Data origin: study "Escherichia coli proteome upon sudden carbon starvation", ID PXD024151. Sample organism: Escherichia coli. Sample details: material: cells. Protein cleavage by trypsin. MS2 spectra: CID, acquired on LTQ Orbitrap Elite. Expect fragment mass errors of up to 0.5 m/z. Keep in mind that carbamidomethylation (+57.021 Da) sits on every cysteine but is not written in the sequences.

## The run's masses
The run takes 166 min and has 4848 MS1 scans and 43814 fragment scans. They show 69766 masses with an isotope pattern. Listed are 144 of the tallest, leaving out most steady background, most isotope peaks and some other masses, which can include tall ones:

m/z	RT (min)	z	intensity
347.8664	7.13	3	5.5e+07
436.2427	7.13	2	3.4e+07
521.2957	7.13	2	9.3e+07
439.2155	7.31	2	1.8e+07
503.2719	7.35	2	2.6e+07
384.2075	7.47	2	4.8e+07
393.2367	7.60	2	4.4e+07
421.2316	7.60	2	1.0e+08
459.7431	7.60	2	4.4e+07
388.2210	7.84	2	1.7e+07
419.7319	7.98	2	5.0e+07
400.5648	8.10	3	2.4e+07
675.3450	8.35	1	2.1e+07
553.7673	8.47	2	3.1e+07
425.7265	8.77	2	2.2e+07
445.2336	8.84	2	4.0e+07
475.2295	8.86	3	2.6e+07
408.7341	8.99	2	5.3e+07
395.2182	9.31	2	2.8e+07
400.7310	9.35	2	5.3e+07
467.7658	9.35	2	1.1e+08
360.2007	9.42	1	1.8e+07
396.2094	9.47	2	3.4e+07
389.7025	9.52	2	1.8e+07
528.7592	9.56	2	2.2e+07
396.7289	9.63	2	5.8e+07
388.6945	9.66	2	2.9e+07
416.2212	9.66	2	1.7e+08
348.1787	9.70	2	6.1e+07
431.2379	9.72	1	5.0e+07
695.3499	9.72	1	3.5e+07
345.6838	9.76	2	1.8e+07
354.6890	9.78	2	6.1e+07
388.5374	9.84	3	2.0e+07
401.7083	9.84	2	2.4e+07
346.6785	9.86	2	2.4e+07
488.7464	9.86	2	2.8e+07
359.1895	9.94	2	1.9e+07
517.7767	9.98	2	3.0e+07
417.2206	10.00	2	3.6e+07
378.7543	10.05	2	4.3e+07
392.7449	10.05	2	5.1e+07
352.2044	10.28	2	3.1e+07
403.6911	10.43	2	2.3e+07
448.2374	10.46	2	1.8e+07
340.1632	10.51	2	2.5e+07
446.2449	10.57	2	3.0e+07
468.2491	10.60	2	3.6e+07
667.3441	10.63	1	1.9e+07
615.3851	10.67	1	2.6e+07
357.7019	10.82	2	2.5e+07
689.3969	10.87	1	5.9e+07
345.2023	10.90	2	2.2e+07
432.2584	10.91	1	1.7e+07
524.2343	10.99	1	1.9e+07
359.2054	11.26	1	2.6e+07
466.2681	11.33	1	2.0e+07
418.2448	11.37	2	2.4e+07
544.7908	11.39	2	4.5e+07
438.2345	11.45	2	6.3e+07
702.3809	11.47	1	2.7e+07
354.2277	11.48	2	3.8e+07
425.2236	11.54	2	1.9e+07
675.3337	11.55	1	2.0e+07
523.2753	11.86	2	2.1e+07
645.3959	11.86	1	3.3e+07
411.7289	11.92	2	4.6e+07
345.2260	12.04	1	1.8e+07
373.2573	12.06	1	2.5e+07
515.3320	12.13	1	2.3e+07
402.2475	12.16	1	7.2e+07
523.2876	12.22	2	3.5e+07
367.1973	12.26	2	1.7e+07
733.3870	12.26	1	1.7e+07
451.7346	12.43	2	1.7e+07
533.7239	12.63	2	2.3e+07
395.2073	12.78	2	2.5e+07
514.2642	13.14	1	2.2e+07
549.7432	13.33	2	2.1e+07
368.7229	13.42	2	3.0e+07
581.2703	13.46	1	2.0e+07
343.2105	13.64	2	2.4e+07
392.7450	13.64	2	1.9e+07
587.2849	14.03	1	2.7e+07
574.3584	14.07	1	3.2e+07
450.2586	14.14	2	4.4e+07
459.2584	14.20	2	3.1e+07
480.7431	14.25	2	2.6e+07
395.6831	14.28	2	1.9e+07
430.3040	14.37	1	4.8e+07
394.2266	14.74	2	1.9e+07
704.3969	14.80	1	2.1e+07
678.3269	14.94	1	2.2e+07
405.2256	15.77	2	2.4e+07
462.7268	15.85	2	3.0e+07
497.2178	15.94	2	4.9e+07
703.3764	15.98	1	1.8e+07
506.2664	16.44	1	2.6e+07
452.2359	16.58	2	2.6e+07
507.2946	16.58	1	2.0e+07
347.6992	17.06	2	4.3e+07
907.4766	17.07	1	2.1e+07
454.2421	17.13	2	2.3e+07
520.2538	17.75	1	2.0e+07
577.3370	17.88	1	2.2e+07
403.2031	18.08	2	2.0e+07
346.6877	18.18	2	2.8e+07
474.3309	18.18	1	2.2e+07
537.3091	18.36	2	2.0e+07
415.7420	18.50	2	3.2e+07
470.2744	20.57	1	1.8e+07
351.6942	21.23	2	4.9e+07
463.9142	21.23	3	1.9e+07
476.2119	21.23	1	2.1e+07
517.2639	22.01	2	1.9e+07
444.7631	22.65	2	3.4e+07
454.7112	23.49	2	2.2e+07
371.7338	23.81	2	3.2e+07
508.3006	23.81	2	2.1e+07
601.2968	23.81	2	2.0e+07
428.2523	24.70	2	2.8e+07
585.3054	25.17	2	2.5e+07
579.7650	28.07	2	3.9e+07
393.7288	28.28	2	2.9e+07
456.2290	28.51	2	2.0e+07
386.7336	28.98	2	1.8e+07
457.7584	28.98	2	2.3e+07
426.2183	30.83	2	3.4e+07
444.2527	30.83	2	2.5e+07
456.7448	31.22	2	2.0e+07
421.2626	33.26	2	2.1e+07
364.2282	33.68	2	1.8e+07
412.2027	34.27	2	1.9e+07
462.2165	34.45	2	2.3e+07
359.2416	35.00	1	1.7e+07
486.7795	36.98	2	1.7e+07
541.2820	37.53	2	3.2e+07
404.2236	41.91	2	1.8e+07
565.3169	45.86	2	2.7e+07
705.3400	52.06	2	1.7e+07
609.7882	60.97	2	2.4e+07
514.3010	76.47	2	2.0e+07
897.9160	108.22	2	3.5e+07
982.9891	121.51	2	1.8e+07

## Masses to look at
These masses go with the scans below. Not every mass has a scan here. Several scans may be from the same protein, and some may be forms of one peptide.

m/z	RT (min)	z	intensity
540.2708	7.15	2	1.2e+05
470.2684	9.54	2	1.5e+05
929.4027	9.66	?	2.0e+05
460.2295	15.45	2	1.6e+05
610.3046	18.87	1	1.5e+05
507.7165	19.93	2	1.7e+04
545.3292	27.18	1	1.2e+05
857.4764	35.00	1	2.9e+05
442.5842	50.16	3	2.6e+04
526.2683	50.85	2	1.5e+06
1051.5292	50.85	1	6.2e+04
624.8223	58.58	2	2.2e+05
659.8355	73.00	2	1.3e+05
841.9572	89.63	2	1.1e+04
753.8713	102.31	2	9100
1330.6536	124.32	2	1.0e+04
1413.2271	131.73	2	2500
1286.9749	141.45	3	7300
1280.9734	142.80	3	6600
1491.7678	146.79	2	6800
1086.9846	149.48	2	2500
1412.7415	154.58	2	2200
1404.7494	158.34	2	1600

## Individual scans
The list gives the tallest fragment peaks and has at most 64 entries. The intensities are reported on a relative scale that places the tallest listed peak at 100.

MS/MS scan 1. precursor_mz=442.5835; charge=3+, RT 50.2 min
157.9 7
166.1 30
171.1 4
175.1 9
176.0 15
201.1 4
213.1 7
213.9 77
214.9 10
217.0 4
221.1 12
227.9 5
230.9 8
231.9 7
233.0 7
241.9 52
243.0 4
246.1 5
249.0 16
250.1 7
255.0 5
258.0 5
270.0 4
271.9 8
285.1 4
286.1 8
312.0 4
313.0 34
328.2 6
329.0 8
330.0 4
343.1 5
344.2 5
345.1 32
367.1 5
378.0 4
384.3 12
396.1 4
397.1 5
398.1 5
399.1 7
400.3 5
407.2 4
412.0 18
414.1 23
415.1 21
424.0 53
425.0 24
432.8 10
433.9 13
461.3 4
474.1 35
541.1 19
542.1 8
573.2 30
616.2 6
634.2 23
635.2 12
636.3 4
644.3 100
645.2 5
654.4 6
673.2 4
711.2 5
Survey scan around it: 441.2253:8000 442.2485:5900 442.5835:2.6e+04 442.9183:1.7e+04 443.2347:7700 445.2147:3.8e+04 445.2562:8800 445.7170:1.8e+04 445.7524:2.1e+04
Peak labels: -
Putative peptide: unidentified

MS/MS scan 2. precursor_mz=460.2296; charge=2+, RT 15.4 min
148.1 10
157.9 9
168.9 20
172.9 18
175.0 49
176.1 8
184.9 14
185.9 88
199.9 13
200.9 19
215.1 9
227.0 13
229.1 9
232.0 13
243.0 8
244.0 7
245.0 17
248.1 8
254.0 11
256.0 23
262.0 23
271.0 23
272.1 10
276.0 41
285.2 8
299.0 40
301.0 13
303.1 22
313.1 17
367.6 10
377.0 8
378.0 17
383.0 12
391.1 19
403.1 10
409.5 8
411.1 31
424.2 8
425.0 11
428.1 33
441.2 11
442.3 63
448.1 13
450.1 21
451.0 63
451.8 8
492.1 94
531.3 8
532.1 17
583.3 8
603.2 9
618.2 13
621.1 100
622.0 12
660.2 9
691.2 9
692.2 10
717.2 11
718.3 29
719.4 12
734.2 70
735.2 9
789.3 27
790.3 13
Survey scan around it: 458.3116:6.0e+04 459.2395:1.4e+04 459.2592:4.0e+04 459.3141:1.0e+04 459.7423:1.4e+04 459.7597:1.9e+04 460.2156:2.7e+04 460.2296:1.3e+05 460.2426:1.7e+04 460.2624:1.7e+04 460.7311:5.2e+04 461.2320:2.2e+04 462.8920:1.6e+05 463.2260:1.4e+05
Peak labels: 157.9 a2 or y1-NH3 | 168.9 b2-NH3 | 175.0 y1 | 185.9 b2 | 245.0 y2-NH3 | 262.0 y2 | 271.0 a3 | 299.0 b3 | 367.6 y6++ | 391.1 y3 | 411.1 b4-NH3 | 428.1 b4 | 451.0 precursor-H2O++ | 492.1 y4 | 621.1 y5 | 622.0 y5 isotope | 717.2 y6-NH3 or a7 | 734.2 y6 | 735.2 y6 isotope
Putative peptide: ANIETESR [99%]
Source protein: mRNA endoribonuclease toxin LS (rnlA, P52129)

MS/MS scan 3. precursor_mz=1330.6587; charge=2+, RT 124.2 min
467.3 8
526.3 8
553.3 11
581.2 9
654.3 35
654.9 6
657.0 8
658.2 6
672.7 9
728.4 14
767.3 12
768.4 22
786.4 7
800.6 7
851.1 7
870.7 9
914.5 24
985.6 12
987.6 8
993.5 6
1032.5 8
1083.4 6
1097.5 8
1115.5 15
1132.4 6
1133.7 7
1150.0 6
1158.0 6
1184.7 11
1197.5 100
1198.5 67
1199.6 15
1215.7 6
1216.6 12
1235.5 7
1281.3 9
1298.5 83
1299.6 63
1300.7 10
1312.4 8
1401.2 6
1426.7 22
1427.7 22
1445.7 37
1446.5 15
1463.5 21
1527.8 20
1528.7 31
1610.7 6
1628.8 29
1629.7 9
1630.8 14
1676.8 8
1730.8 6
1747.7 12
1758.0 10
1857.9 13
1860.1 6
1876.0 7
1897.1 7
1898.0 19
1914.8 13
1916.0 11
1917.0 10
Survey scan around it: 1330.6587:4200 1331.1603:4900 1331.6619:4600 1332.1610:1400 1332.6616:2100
Peak labels: 553.3 y4 | 654.3 y5 | 728.4 b7-H2O | 767.3 y6 | 786.4 b8-NH3 | 914.5 y7 | 985.6 y8 | 993.5 y18++ | 1032.5 b10 | 1083.4 y9-NH3 | 1115.5 b11-H2O | 1133.7 b11 | 1158.0 y21++ | 1197.5 y10 | 1198.5 y10 isotope | 1216.6 b12-H2O | 1298.5 y11 | 1299.6 y11 isotope | 1426.7 y12 | 1427.7 y12 isotope | 1445.7 b14-H2O | 1446.5 b14-H2O isotope | 1527.8 y13 | 1610.7 y14-H2O | 1628.8 y14 | 1629.7 y14 isotope | 1857.9 y16 | 1876.0 b18-H2O | 1914.8 y17
Putative peptide: MTIISEAGTQTTQTPDAFLTSYQR [99%]
Source protein: Lipoprotein YghG (yghG, Q46835)

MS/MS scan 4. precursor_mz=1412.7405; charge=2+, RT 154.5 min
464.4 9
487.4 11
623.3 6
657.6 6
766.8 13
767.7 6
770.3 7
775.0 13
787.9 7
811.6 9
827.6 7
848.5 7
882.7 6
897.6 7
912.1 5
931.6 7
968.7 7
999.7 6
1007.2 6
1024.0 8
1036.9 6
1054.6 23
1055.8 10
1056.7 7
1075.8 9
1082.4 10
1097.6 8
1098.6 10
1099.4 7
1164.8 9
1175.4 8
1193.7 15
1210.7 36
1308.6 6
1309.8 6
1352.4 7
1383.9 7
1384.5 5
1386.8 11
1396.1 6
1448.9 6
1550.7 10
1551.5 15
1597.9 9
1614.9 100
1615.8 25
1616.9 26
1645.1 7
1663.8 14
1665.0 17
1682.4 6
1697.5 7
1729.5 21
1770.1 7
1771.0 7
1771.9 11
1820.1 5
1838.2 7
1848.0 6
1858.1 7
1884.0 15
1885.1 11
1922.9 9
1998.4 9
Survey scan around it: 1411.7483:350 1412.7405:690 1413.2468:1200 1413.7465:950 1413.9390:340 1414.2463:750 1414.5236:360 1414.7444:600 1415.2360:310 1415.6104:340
Peak labels: 487.4 y5 | 827.6 b8 | 848.5 y8 | 999.7 y19++ | 1097.6 b11 | 1193.7 b12-NH3 | 1210.7 b12 | 1384.5 y26++ | 1550.7 b15 | 1597.9 y15-NH3 | 1614.9 y15 | 1615.8 y15 isotope | 1663.8 b16 | 1665.0 b16 isotope | 1884.0 y18 | 1885.1 y18 isotope | 1998.4 y19
Putative peptide: GEPAEFPVNGVIPGWIEALTLM(+15.99)PVGSK [90%]
Source protein: FKBP-type 22 kDa peptidyl-prolyl cis-trans isomerase (fklB, P0A9L3)

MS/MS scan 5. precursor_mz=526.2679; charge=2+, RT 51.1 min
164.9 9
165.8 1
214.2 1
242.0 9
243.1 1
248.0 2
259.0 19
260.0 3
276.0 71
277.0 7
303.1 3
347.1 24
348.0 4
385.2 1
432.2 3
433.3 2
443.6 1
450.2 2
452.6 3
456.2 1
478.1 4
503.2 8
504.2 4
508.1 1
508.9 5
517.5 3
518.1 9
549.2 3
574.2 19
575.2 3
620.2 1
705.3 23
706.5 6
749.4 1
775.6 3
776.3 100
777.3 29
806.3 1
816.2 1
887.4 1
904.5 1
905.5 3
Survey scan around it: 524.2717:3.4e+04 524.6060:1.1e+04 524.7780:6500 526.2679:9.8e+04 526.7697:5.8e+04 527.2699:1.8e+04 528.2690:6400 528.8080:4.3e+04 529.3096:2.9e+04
Peak labels: 259.0 b2-NH3 | 276.0 b2 | 303.1 y3 | 347.1 b3 | 432.2 y4 | 450.2 a4 | 452.6 y9++ | 478.1 b4 | 503.2 y5 | 504.2 y5 isotope | 518.1 precursor-NH3++ | 549.2 b5 | 574.2 y6 | 575.2 y6 isotope | 620.2 b6 | 705.3 y7 | 776.3 y8 | 777.3 y8 isotope | 905.5 b9
Putative peptide: FQAMAAEGVK [99%]
Source protein: FKBP-type 22 kDa peptidyl-prolyl cis-trans isomerase (fklB, P0A9L3)

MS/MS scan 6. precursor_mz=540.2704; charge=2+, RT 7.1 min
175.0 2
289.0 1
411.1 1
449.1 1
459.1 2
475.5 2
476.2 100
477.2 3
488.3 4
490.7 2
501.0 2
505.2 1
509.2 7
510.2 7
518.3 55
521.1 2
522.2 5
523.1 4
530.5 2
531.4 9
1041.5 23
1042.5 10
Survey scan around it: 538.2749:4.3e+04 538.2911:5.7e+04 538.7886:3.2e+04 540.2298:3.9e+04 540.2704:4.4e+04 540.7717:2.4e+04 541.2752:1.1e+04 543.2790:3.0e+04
Peak labels: 175.0 y1 | 476.2 y4 | 477.2 y4 isotope | 531.4 precursor-H2O++
Putative peptide: M(+15.99)SIKQM(+15.99)PGR [40%]
Source protein: Lipoprotein YghG (yghG, Q46835), if the peptide is right

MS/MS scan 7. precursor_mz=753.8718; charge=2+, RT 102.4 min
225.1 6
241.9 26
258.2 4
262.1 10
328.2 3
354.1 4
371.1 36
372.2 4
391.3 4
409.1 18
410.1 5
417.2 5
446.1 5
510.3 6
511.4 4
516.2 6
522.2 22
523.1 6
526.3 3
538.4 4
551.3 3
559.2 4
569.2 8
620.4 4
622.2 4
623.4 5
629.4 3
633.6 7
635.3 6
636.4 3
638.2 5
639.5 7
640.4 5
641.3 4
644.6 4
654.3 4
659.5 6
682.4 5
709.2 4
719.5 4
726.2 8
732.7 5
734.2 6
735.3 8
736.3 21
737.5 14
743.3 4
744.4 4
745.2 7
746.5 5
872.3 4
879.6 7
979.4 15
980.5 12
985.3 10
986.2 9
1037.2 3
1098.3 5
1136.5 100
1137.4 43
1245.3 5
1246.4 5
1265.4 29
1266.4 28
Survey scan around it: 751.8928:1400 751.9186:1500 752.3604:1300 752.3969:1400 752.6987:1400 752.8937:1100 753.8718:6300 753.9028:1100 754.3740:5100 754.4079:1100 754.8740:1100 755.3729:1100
Peak labels: 225.1 b2-NH3 | 241.9 b2 | 262.1 y2 | 354.1 b3-NH3 | 371.1 b3 | 372.2 b3 isotope | 409.1 y3 | 410.1 y3 isotope | 522.2 y4 | 523.1 y4 isotope | 635.3 y5 | 636.4 y5 isotope | 726.2 b6-NH3 | 872.3 b7 | 985.3 b8 | 1098.3 b9 | 1136.5 y9 | 1137.4 y9 isotope | 1265.4 y10 | 1266.4 y10 isotope
Putative peptide: IQEPCDEILFSR [99%]
Source protein: UPF0597 protein YhaM (yhaM, P42626)

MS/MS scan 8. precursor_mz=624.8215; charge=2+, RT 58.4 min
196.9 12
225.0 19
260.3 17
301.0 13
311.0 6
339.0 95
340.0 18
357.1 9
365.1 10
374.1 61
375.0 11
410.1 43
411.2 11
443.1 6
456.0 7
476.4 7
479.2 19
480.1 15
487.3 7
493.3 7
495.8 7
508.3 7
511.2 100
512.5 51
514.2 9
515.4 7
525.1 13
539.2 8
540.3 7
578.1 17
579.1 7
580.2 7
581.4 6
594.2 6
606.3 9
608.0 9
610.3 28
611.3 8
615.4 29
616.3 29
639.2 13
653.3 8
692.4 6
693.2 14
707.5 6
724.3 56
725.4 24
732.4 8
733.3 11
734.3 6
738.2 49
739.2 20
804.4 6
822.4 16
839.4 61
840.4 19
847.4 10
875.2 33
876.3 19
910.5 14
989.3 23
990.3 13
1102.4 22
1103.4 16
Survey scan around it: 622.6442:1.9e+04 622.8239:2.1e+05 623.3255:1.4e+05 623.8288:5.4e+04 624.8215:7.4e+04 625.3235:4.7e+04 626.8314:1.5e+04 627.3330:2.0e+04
Peak labels: 196.9 a2 | 225.0 b2 | 311.0 a3 | 339.0 b3 | 357.1 y3-NH3 | 374.1 y3 | 375.0 y3 isotope | 410.1 b4 | 411.2 b4 isotope | 493.3 y4-H2O | 508.3 b5-NH3 | 511.2 y4 | 512.5 y9++ | 525.1 b5 | 610.3 y5 | 611.3 y5 isotope | 639.2 b6 | 724.3 y6 | 725.4 y6 isotope | 738.2 b7 | 739.2 b7 isotope | 822.4 y7-NH3 | 839.4 y7 | 840.4 y7 isotope | 875.2 b8 | 876.3 b8 isotope | 910.5 y8 | 989.3 b9 | 990.3 b9 isotope | 1102.4 b10 | 1103.4 b10 isotope
Putative peptide: (-17.03)-QINADNVHNLK [99%]
Source protein: Quinoprotein glucose dehydrogenase (gcd, P15877)

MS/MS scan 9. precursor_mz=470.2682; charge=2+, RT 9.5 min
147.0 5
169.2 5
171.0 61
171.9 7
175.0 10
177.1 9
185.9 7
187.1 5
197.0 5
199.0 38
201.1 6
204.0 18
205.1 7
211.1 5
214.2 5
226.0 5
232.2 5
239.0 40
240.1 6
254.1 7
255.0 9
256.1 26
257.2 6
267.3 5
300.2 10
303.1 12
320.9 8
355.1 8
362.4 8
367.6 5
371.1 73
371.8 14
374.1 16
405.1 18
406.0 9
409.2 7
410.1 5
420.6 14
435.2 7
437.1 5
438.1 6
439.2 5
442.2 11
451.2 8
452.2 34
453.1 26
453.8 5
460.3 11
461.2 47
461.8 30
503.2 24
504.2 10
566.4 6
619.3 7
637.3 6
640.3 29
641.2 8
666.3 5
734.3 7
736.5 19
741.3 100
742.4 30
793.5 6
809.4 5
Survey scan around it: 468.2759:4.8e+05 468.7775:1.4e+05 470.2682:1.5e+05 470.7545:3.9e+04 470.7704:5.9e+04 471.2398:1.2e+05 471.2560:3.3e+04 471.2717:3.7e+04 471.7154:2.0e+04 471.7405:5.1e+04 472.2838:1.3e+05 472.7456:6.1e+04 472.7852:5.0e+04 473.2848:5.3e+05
Peak labels: 147.0 y1 | 171.0 a2 | 199.0 b2 | 204.0 y2 | 300.2 b3 | 303.1 y3 | 371.1 y7++ | 374.1 y4 | 409.2 a4 | 420.6 y8++ | 437.1 b4 | 461.2 precursor-H2O++ | 503.2 y5 | 504.2 y5 isotope | 566.4 b5 | 619.3 b6-H2O | 637.3 b6 | 640.3 y6 | 641.2 y6 isotope | 736.5 b7 | 741.3 y7 | 742.4 y7 isotope | 793.5 b8
Putative peptide: VVTHEAVGK [99%]
Source protein: Multifunctional Ser/Thr-tRNA deacylase ProXp-y (proXp-y, P64484)

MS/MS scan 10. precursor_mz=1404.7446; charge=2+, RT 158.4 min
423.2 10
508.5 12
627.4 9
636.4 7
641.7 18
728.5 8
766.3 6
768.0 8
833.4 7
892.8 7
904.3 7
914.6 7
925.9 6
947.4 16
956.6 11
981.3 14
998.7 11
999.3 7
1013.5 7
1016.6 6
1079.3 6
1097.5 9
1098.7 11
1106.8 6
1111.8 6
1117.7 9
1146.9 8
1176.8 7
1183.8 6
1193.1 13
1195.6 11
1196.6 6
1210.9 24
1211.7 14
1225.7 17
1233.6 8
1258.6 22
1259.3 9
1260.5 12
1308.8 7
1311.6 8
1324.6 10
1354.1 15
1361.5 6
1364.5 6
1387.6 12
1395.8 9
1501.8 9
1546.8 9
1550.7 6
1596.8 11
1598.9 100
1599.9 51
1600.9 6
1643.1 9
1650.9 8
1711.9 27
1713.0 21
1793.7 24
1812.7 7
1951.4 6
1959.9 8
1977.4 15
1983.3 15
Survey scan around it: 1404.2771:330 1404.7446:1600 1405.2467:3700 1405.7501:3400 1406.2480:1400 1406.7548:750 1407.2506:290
Compared with scan 4, this peptide measures about 15.99 Da lighter. Recurring here: that scan's b11, b12 and b15. Shifted by that mass: that scan's y15 to 1598.9.
Peak labels: 728.5 b7 | 981.3 b10-NH3 | 998.7 b10 or y10-H2O | 1016.6 y10 | 1097.5 b11 | 1210.9 b12 | 1211.7 b12 isotope | 1258.6 y12 | 1395.8 precursor-H2O++ | 1501.8 y14 | 1550.7 b15 | 1598.9 y15 | 1599.9 y15 isotope | 1711.9 y16 | 1713.0 y16 isotope | 1959.9 b19-NH3
Putative peptide: GEPAEFPVNGVIPGWIEALTLMPVGSK [90%]
Source protein: FKBP-type 22 kDa peptidyl-prolyl cis-trans isomerase (fklB, P0A9L3)

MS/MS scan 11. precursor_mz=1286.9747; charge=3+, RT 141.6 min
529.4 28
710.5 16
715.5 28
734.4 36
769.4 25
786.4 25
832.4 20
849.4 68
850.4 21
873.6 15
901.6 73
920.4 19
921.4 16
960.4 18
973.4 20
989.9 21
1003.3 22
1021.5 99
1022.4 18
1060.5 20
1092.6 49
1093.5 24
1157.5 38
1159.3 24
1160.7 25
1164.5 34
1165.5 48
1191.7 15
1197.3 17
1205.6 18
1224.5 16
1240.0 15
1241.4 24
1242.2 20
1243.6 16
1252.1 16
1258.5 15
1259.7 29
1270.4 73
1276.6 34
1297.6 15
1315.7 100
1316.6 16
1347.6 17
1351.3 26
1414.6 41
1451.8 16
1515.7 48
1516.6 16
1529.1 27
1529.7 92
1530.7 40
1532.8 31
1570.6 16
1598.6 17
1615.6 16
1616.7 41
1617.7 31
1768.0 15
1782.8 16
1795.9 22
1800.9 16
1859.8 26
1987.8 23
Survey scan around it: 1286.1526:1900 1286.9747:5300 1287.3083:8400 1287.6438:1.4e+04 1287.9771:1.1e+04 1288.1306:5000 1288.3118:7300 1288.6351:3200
Peak labels: 734.4 y7 | 832.4 y8-NH3 | 849.4 y8 | 850.4 y8 isotope | 901.6 b9 | 920.4 y9 | 1021.5 y10 | 1022.4 y10 isotope | 1092.6 y11 | 1093.5 y11 isotope | 1157.5 b12 | 1164.5 b23++ | 1165.5 y24++ | 1259.7 y13-NH3 | 1276.6 y13 | 1347.6 y14 | 1529.1 y31++ | 1532.8 y16 | 1616.7 b16 | 1617.7 b16 isotope | 1768.0 b18-NH3
Putative peptide: FAGDLGQLVAGQIMQSPAGQTQQGQALAATAN(+0.98)GIDSNTK [85%]
Source protein: Long-chain fatty acid transport protein (fadL, P10384)

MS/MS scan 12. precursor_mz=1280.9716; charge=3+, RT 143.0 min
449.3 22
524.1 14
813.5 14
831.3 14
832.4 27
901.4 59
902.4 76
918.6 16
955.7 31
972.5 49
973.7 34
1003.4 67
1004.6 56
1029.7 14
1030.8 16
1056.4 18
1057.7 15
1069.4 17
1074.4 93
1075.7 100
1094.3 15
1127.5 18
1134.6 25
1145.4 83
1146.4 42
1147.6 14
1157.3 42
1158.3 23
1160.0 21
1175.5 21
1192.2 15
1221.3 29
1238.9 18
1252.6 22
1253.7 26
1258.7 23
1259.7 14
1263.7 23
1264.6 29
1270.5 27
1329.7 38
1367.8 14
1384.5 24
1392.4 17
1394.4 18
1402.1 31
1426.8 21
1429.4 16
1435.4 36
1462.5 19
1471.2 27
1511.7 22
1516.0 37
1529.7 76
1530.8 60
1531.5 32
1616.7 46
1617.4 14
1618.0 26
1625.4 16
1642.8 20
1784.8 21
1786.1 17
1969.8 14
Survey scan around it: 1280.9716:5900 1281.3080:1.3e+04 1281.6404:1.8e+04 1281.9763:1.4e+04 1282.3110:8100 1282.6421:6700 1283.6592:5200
Against scan 11, the neutral mass is about 18.01 Da lighter. Recurring here: scan 11's b9 and b16. Shifted by that mass: scan 11's y8 to 831.3, y9 to 902.4, y10 to 1003.4, y11 to 1074.4, y13 to 1258.7.
Peak labels: 449.3 y4 | 831.3 y8 | 901.4 b9 | 902.4 y9 | 972.5 b10 | 1003.4 y10 | 1056.4 y11-H2O | 1074.4 y11 | 1127.5 y12-H2O | 1145.4 y12 | 1146.4 y12 isotope | 1252.6 b13-H2O | 1258.7 y13 | 1259.7 y13 isotope | 1270.5 b13 | 1329.7 y14 | 1384.5 b28++ | 1435.4 y29++ | 1471.2 y30++ | 1511.7 b15-H2O | 1529.7 b15 | 1530.8 b15 isotope | 1616.7 b16 | 1642.8 y17 | 1784.8 b18 | 1969.8 b20
Putative peptide: FAGDLGQLVAGQIMQSPAGQTQQGQALAATAN(-17.03)GIDSNTK [50%] or FAGDLGQLVAGQIMQSPAGQTQQGQALAATANGIDSN(-17.03)TK [20%]
Same sequence; the site is what is uncertain.
Source protein: Long-chain fatty acid transport protein (fadL, P10384), if the peptide is right

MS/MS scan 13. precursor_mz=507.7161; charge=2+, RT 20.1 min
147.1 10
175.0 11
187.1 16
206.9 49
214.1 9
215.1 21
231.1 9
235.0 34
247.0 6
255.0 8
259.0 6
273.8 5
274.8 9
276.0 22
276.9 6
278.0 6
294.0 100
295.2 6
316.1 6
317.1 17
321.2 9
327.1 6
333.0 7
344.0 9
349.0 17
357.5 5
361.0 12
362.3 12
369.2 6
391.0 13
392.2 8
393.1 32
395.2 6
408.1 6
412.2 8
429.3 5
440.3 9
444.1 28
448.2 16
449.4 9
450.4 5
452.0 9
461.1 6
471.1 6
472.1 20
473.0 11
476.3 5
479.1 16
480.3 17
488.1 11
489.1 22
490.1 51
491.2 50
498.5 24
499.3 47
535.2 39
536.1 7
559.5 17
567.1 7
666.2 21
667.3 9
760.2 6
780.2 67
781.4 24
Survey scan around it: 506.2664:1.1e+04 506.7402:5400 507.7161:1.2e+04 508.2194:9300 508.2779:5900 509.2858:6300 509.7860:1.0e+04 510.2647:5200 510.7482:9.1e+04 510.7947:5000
Peak labels: 147.1 y1 | 206.9 a2 | 235.0 b2 | 276.0 y2 | 316.1 y3-NH3 | 333.0 y3 | 349.0 b3 | 448.2 y4 | 472.1 y8++ | 498.5 precursor-H2O++ | 535.2 y5 | 536.1 y5 isotope | 567.1 b5 | 666.2 y6 | 667.3 y6 isotope | 780.2 y7 | 781.4 y7 isotope
Putative peptide: AYNMSN(+0.98)GEK [95%]
Source protein: Quinoprotein glucose dehydrogenase (gcd, P15877)

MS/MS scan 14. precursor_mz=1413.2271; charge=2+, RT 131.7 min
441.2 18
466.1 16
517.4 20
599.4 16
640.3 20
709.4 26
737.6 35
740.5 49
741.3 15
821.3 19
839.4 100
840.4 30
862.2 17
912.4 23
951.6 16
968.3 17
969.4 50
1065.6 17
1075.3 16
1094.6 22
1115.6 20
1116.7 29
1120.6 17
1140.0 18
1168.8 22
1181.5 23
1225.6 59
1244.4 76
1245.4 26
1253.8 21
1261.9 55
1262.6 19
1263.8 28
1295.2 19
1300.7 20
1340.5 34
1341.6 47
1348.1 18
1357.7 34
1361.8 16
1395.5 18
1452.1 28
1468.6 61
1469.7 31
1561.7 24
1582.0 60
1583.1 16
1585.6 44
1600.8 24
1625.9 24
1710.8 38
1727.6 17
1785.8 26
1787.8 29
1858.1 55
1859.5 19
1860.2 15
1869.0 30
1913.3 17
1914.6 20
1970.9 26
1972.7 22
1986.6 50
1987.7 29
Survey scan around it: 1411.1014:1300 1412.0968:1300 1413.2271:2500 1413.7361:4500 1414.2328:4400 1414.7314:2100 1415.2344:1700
Peak labels: 441.2 b4 | 517.4 y5 | 740.5 b7 | 741.3 b7 isotope | 821.3 b8-H2O | 839.4 b8 | 840.4 b8 isotope | 912.4 y10 | 951.6 b9-NH3 | 968.3 b9 | 1115.6 b10 | 1168.8 y12 | 1225.6 y13 | 1244.4 b11 | 1245.4 b11 isotope | 1261.9 b24++ | 1340.5 y14 | 1357.7 b12 | 1468.6 y15 | 1469.7 y15 isotope | 1582.0 y16 | 1583.1 y16 isotope | 1600.8 b14 | 1710.8 y17 | 1785.8 b16 | 1858.1 y18 | 1970.9 b18 | 1986.6 y19 | 1987.7 y19 isotope
Putative peptide: (+26.02)-TLAEGQNVEFEIQDGQKGPAAVNVTAI [80%]
Source protein: Cold shock-like protein CspC (cspC, P0A9Y8), if the peptide is right

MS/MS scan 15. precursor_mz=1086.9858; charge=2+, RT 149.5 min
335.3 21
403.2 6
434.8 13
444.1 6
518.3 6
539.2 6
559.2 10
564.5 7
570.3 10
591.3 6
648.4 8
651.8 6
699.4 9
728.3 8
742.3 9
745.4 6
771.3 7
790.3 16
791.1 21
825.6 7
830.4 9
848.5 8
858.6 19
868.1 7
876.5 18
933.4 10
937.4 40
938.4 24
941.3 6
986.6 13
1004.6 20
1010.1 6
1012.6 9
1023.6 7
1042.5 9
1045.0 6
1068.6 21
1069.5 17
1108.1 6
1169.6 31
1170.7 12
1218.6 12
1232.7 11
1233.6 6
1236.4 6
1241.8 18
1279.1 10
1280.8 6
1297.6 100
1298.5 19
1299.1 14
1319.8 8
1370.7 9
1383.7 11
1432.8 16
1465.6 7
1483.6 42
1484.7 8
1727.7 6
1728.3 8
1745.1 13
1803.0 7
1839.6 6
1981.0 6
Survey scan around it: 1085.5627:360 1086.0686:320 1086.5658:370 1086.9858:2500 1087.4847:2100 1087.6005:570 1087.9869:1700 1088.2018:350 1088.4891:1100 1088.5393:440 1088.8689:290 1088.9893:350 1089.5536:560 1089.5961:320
Peak labels: 335.3 y2 | 444.1 b5 | 559.2 b6 | 742.3 y12++ | 790.3 y6 | 848.5 a8 | 858.6 b8-H2O | 876.5 b8 | 933.4 b9 | 937.4 y7 | 938.4 y7 isotope | 986.6 b10-H2O | 1004.6 b10 | 1068.6 y8 | 1069.5 y8 isotope | 1169.6 y9 | 1170.7 y9 isotope | 1218.6 b12-H2O | 1236.4 b12 | 1280.8 y11-NH3 | 1297.6 y11 | 1298.5 y11 isotope | 1383.7 b13 | 1465.6 y12-H2O | 1483.6 y12 | 1484.7 y12 isotope | 1981.0 b18-H2O
Putative peptide: DLSGADMWGATMFDQLVCR [99%]
Source protein: Quinoprotein glucose dehydrogenase (gcd, P15877)

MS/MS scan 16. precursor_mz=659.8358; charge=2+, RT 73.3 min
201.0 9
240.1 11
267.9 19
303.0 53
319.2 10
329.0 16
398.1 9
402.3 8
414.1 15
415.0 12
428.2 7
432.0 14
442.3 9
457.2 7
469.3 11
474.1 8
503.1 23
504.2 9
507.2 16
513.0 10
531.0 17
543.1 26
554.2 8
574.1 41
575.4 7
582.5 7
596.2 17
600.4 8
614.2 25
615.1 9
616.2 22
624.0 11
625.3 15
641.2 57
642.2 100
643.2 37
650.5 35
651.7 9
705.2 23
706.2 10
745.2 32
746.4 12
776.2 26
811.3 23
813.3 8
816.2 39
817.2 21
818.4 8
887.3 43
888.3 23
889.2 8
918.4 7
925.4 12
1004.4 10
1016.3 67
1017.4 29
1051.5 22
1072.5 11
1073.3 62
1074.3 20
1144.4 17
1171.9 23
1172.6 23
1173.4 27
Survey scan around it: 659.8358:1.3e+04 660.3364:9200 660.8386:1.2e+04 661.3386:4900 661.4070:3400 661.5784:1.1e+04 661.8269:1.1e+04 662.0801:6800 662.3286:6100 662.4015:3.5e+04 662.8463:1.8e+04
Against scan 5, this peptide measures about 267.14 Da heavier. Recurring here: that scan's y3, y4, y5, y6, y7 and y8. Moved by the same mass: that scan's b2 to 543.1 (b4 here), b3 to 614.2 (b5 here), b4 to 745.2 (b6 here), b5 to 816.2 (b7 here), b6 to 887.3 (b8 here).
Peak labels: 240.1 a2 | 267.9 b2 | 303.0 y3 | 414.1 y4-H2O | 432.0 y4 | 503.1 y5 | 504.2 y5 isotope | 543.1 b4 | 574.1 y6 | 596.2 b5-H2O | 614.2 b5 | 615.1 b5 isotope | 650.5 precursor-H2O++ | 705.2 y7 | 706.2 y7 isotope | 745.2 b6 | 746.4 b6 isotope | 776.2 y8 | 816.2 b7 | 817.2 b7 isotope | 887.3 b8 | 888.3 b8 isotope | 1016.3 b9 | 1017.4 b9 isotope | 1051.5 y10 | 1073.3 b10 | 1074.3 b10 isotope | 1144.4 a11
Putative peptide: (-17.03)-QRFQAMAAEGVK [99%]
Source protein: FKBP-type 22 kDa peptidyl-prolyl cis-trans isomerase (fklB, P0A9L3)

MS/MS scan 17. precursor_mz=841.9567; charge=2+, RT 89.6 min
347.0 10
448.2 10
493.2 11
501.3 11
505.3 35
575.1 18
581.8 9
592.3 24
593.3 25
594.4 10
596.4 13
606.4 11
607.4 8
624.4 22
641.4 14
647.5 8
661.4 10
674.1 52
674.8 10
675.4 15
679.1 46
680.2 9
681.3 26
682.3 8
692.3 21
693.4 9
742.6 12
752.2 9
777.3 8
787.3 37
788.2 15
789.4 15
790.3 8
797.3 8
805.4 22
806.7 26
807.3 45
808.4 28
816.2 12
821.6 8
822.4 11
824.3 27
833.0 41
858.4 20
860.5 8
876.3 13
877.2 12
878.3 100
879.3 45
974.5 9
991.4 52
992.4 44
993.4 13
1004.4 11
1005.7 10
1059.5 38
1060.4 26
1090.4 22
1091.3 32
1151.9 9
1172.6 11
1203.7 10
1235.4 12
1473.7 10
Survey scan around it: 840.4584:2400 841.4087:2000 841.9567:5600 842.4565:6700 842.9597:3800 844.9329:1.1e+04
Peak labels: 347.0 y3 | 448.2 y4 | 505.3 y5 | 575.1 b6-H2O or y6-NH3 | 592.3 y6 | 593.3 b6 | 594.4 b6 isotope | 674.1 b7-H2O | 679.1 y7 | 680.2 y7 isotope | 692.3 b7 | 693.4 b7 isotope | 777.3 a8 | 787.3 b8-H2O | 788.2 b8-H2O isotope | 805.4 b8 | 807.3 y8 | 808.4 y8 isotope | 833.0 precursor-H2O++ | 858.4 b9-H2O | 876.3 b9 | 878.3 y9 | 879.3 y9 isotope | 991.4 y10 | 1004.4 b10 | 1090.4 y11 | 1091.3 b11 | 1203.7 y12 | 1235.4 b13
Putative peptide: SAGYTLVLAQSSGTTVK [99%]
Source protein: Lipoprotein YghG (yghG, Q46835)

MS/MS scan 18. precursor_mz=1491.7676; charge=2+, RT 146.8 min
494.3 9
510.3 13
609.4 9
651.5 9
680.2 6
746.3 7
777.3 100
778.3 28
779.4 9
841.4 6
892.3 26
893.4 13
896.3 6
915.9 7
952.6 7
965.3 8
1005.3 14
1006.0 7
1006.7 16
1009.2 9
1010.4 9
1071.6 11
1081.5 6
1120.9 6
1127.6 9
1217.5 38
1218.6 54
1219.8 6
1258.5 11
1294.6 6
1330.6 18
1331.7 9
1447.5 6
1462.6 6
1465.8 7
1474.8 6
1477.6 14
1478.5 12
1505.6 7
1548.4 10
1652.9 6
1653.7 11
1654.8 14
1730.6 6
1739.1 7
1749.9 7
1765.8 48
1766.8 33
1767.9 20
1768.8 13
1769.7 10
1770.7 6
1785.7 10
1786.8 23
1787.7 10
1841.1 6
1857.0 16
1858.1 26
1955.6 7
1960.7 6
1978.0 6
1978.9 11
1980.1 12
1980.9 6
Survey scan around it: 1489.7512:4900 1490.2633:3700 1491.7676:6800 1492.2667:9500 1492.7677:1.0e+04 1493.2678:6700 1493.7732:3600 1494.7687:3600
Peak labels: 494.3 y4 | 510.3 b5 | 609.4 y5 | 777.3 y7 | 778.3 y7 isotope | 892.3 y8 | 896.3 b9-H2O | 1005.3 y9 | 1010.4 b10-NH3 | 1217.5 y11 | 1330.6 y12 | 1331.7 y12 isotope | 1477.6 y13 | 1478.5 y13 isotope | 1505.6 b15 | 1765.8 b17 | 1766.8 b17 isotope | 1785.7 y16 | 1960.7 b19-NH3 | 1978.0 b19
Putative peptide: (-17.03)-QTLAISTDTLVAGNHFLPDIDPADLAYK [99%]
Source protein: Thiamine-monophosphate kinase (thiL, Q8XE87)

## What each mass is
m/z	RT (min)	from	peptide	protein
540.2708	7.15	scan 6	M(+15.99)SIKQM(+15.99)PGR (only a guess)	yghG, if the peptide is right
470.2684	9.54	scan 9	VVTHEAVGK	proXp-y
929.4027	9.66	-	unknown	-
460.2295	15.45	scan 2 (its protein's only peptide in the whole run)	ANIETESR	rnlA (rests on one peptide)
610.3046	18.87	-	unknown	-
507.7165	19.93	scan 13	AYNMSN(+0.98)GEK	gcd
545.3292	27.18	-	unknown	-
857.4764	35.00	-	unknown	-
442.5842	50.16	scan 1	unknown	-
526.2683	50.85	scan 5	FQAMAAEGVK	fklB
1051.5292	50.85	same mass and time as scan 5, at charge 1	FQAMAAEGVK	fklB
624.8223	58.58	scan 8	(-17.03)-QINADNVHNLK	gcd
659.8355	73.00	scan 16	(-17.03)-QRFQAMAAEGVK	fklB
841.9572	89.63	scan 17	SAGYTLVLAQSSGTTVK	yghG
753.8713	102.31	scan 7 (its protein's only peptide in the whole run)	IQEPCDEILFSR	yhaM (rests on one peptide)
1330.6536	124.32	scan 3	MTIISEAGTQTTQTPDAFLTSYQR	yghG
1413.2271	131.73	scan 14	(+26.02)-TLAEGQNVEFEIQDGQKGPAAVNVTAI (uncertain)	cspC, if the peptide is right
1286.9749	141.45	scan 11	FAGDLGQLVAGQIMQSPAGQTQQGQALAATAN(+0.98)GIDSNTK	fadL
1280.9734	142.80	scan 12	FAGDLGQLVAGQIMQSPAGQTQQGQALAATAN(-17.03)GIDSNTK (uncertain)	fadL, if the peptide is right
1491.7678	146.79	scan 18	(-17.03)-QTLAISTDTLVAGNHFLPDIDPADLAYK	thiL
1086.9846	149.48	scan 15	DLSGADMWGATMFDQLVCR	gcd
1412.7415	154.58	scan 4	GEPAEFPVNGVIPGWIEALTLM(+15.99)PVGSK	fklB
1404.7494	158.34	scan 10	GEPAEFPVNGVIPGWIEALTLMPVGSK	fklB

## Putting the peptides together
- Scans 3 and 17: 2 peptides of Lipoprotein YghG (yghG, Q46835). These scans cover residues 51-91 of its 136 residues. Scan 6 may belong here too.
- Scans 4, 5, 10 and 16: 3 peptides of FKBP-type 22 kDa peptidyl-prolyl cis-trans isomerase (fklB, P0A9L3). These scans cover residues 75-86 and 144-170 of its 206 residues.
- Scans 8, 13 and 15: 3 peptides of Quinoprotein glucose dehydrogenase (gcd, P15877). These scans cover residues 185-195, 542-560 and 735-743 of its 796 residues.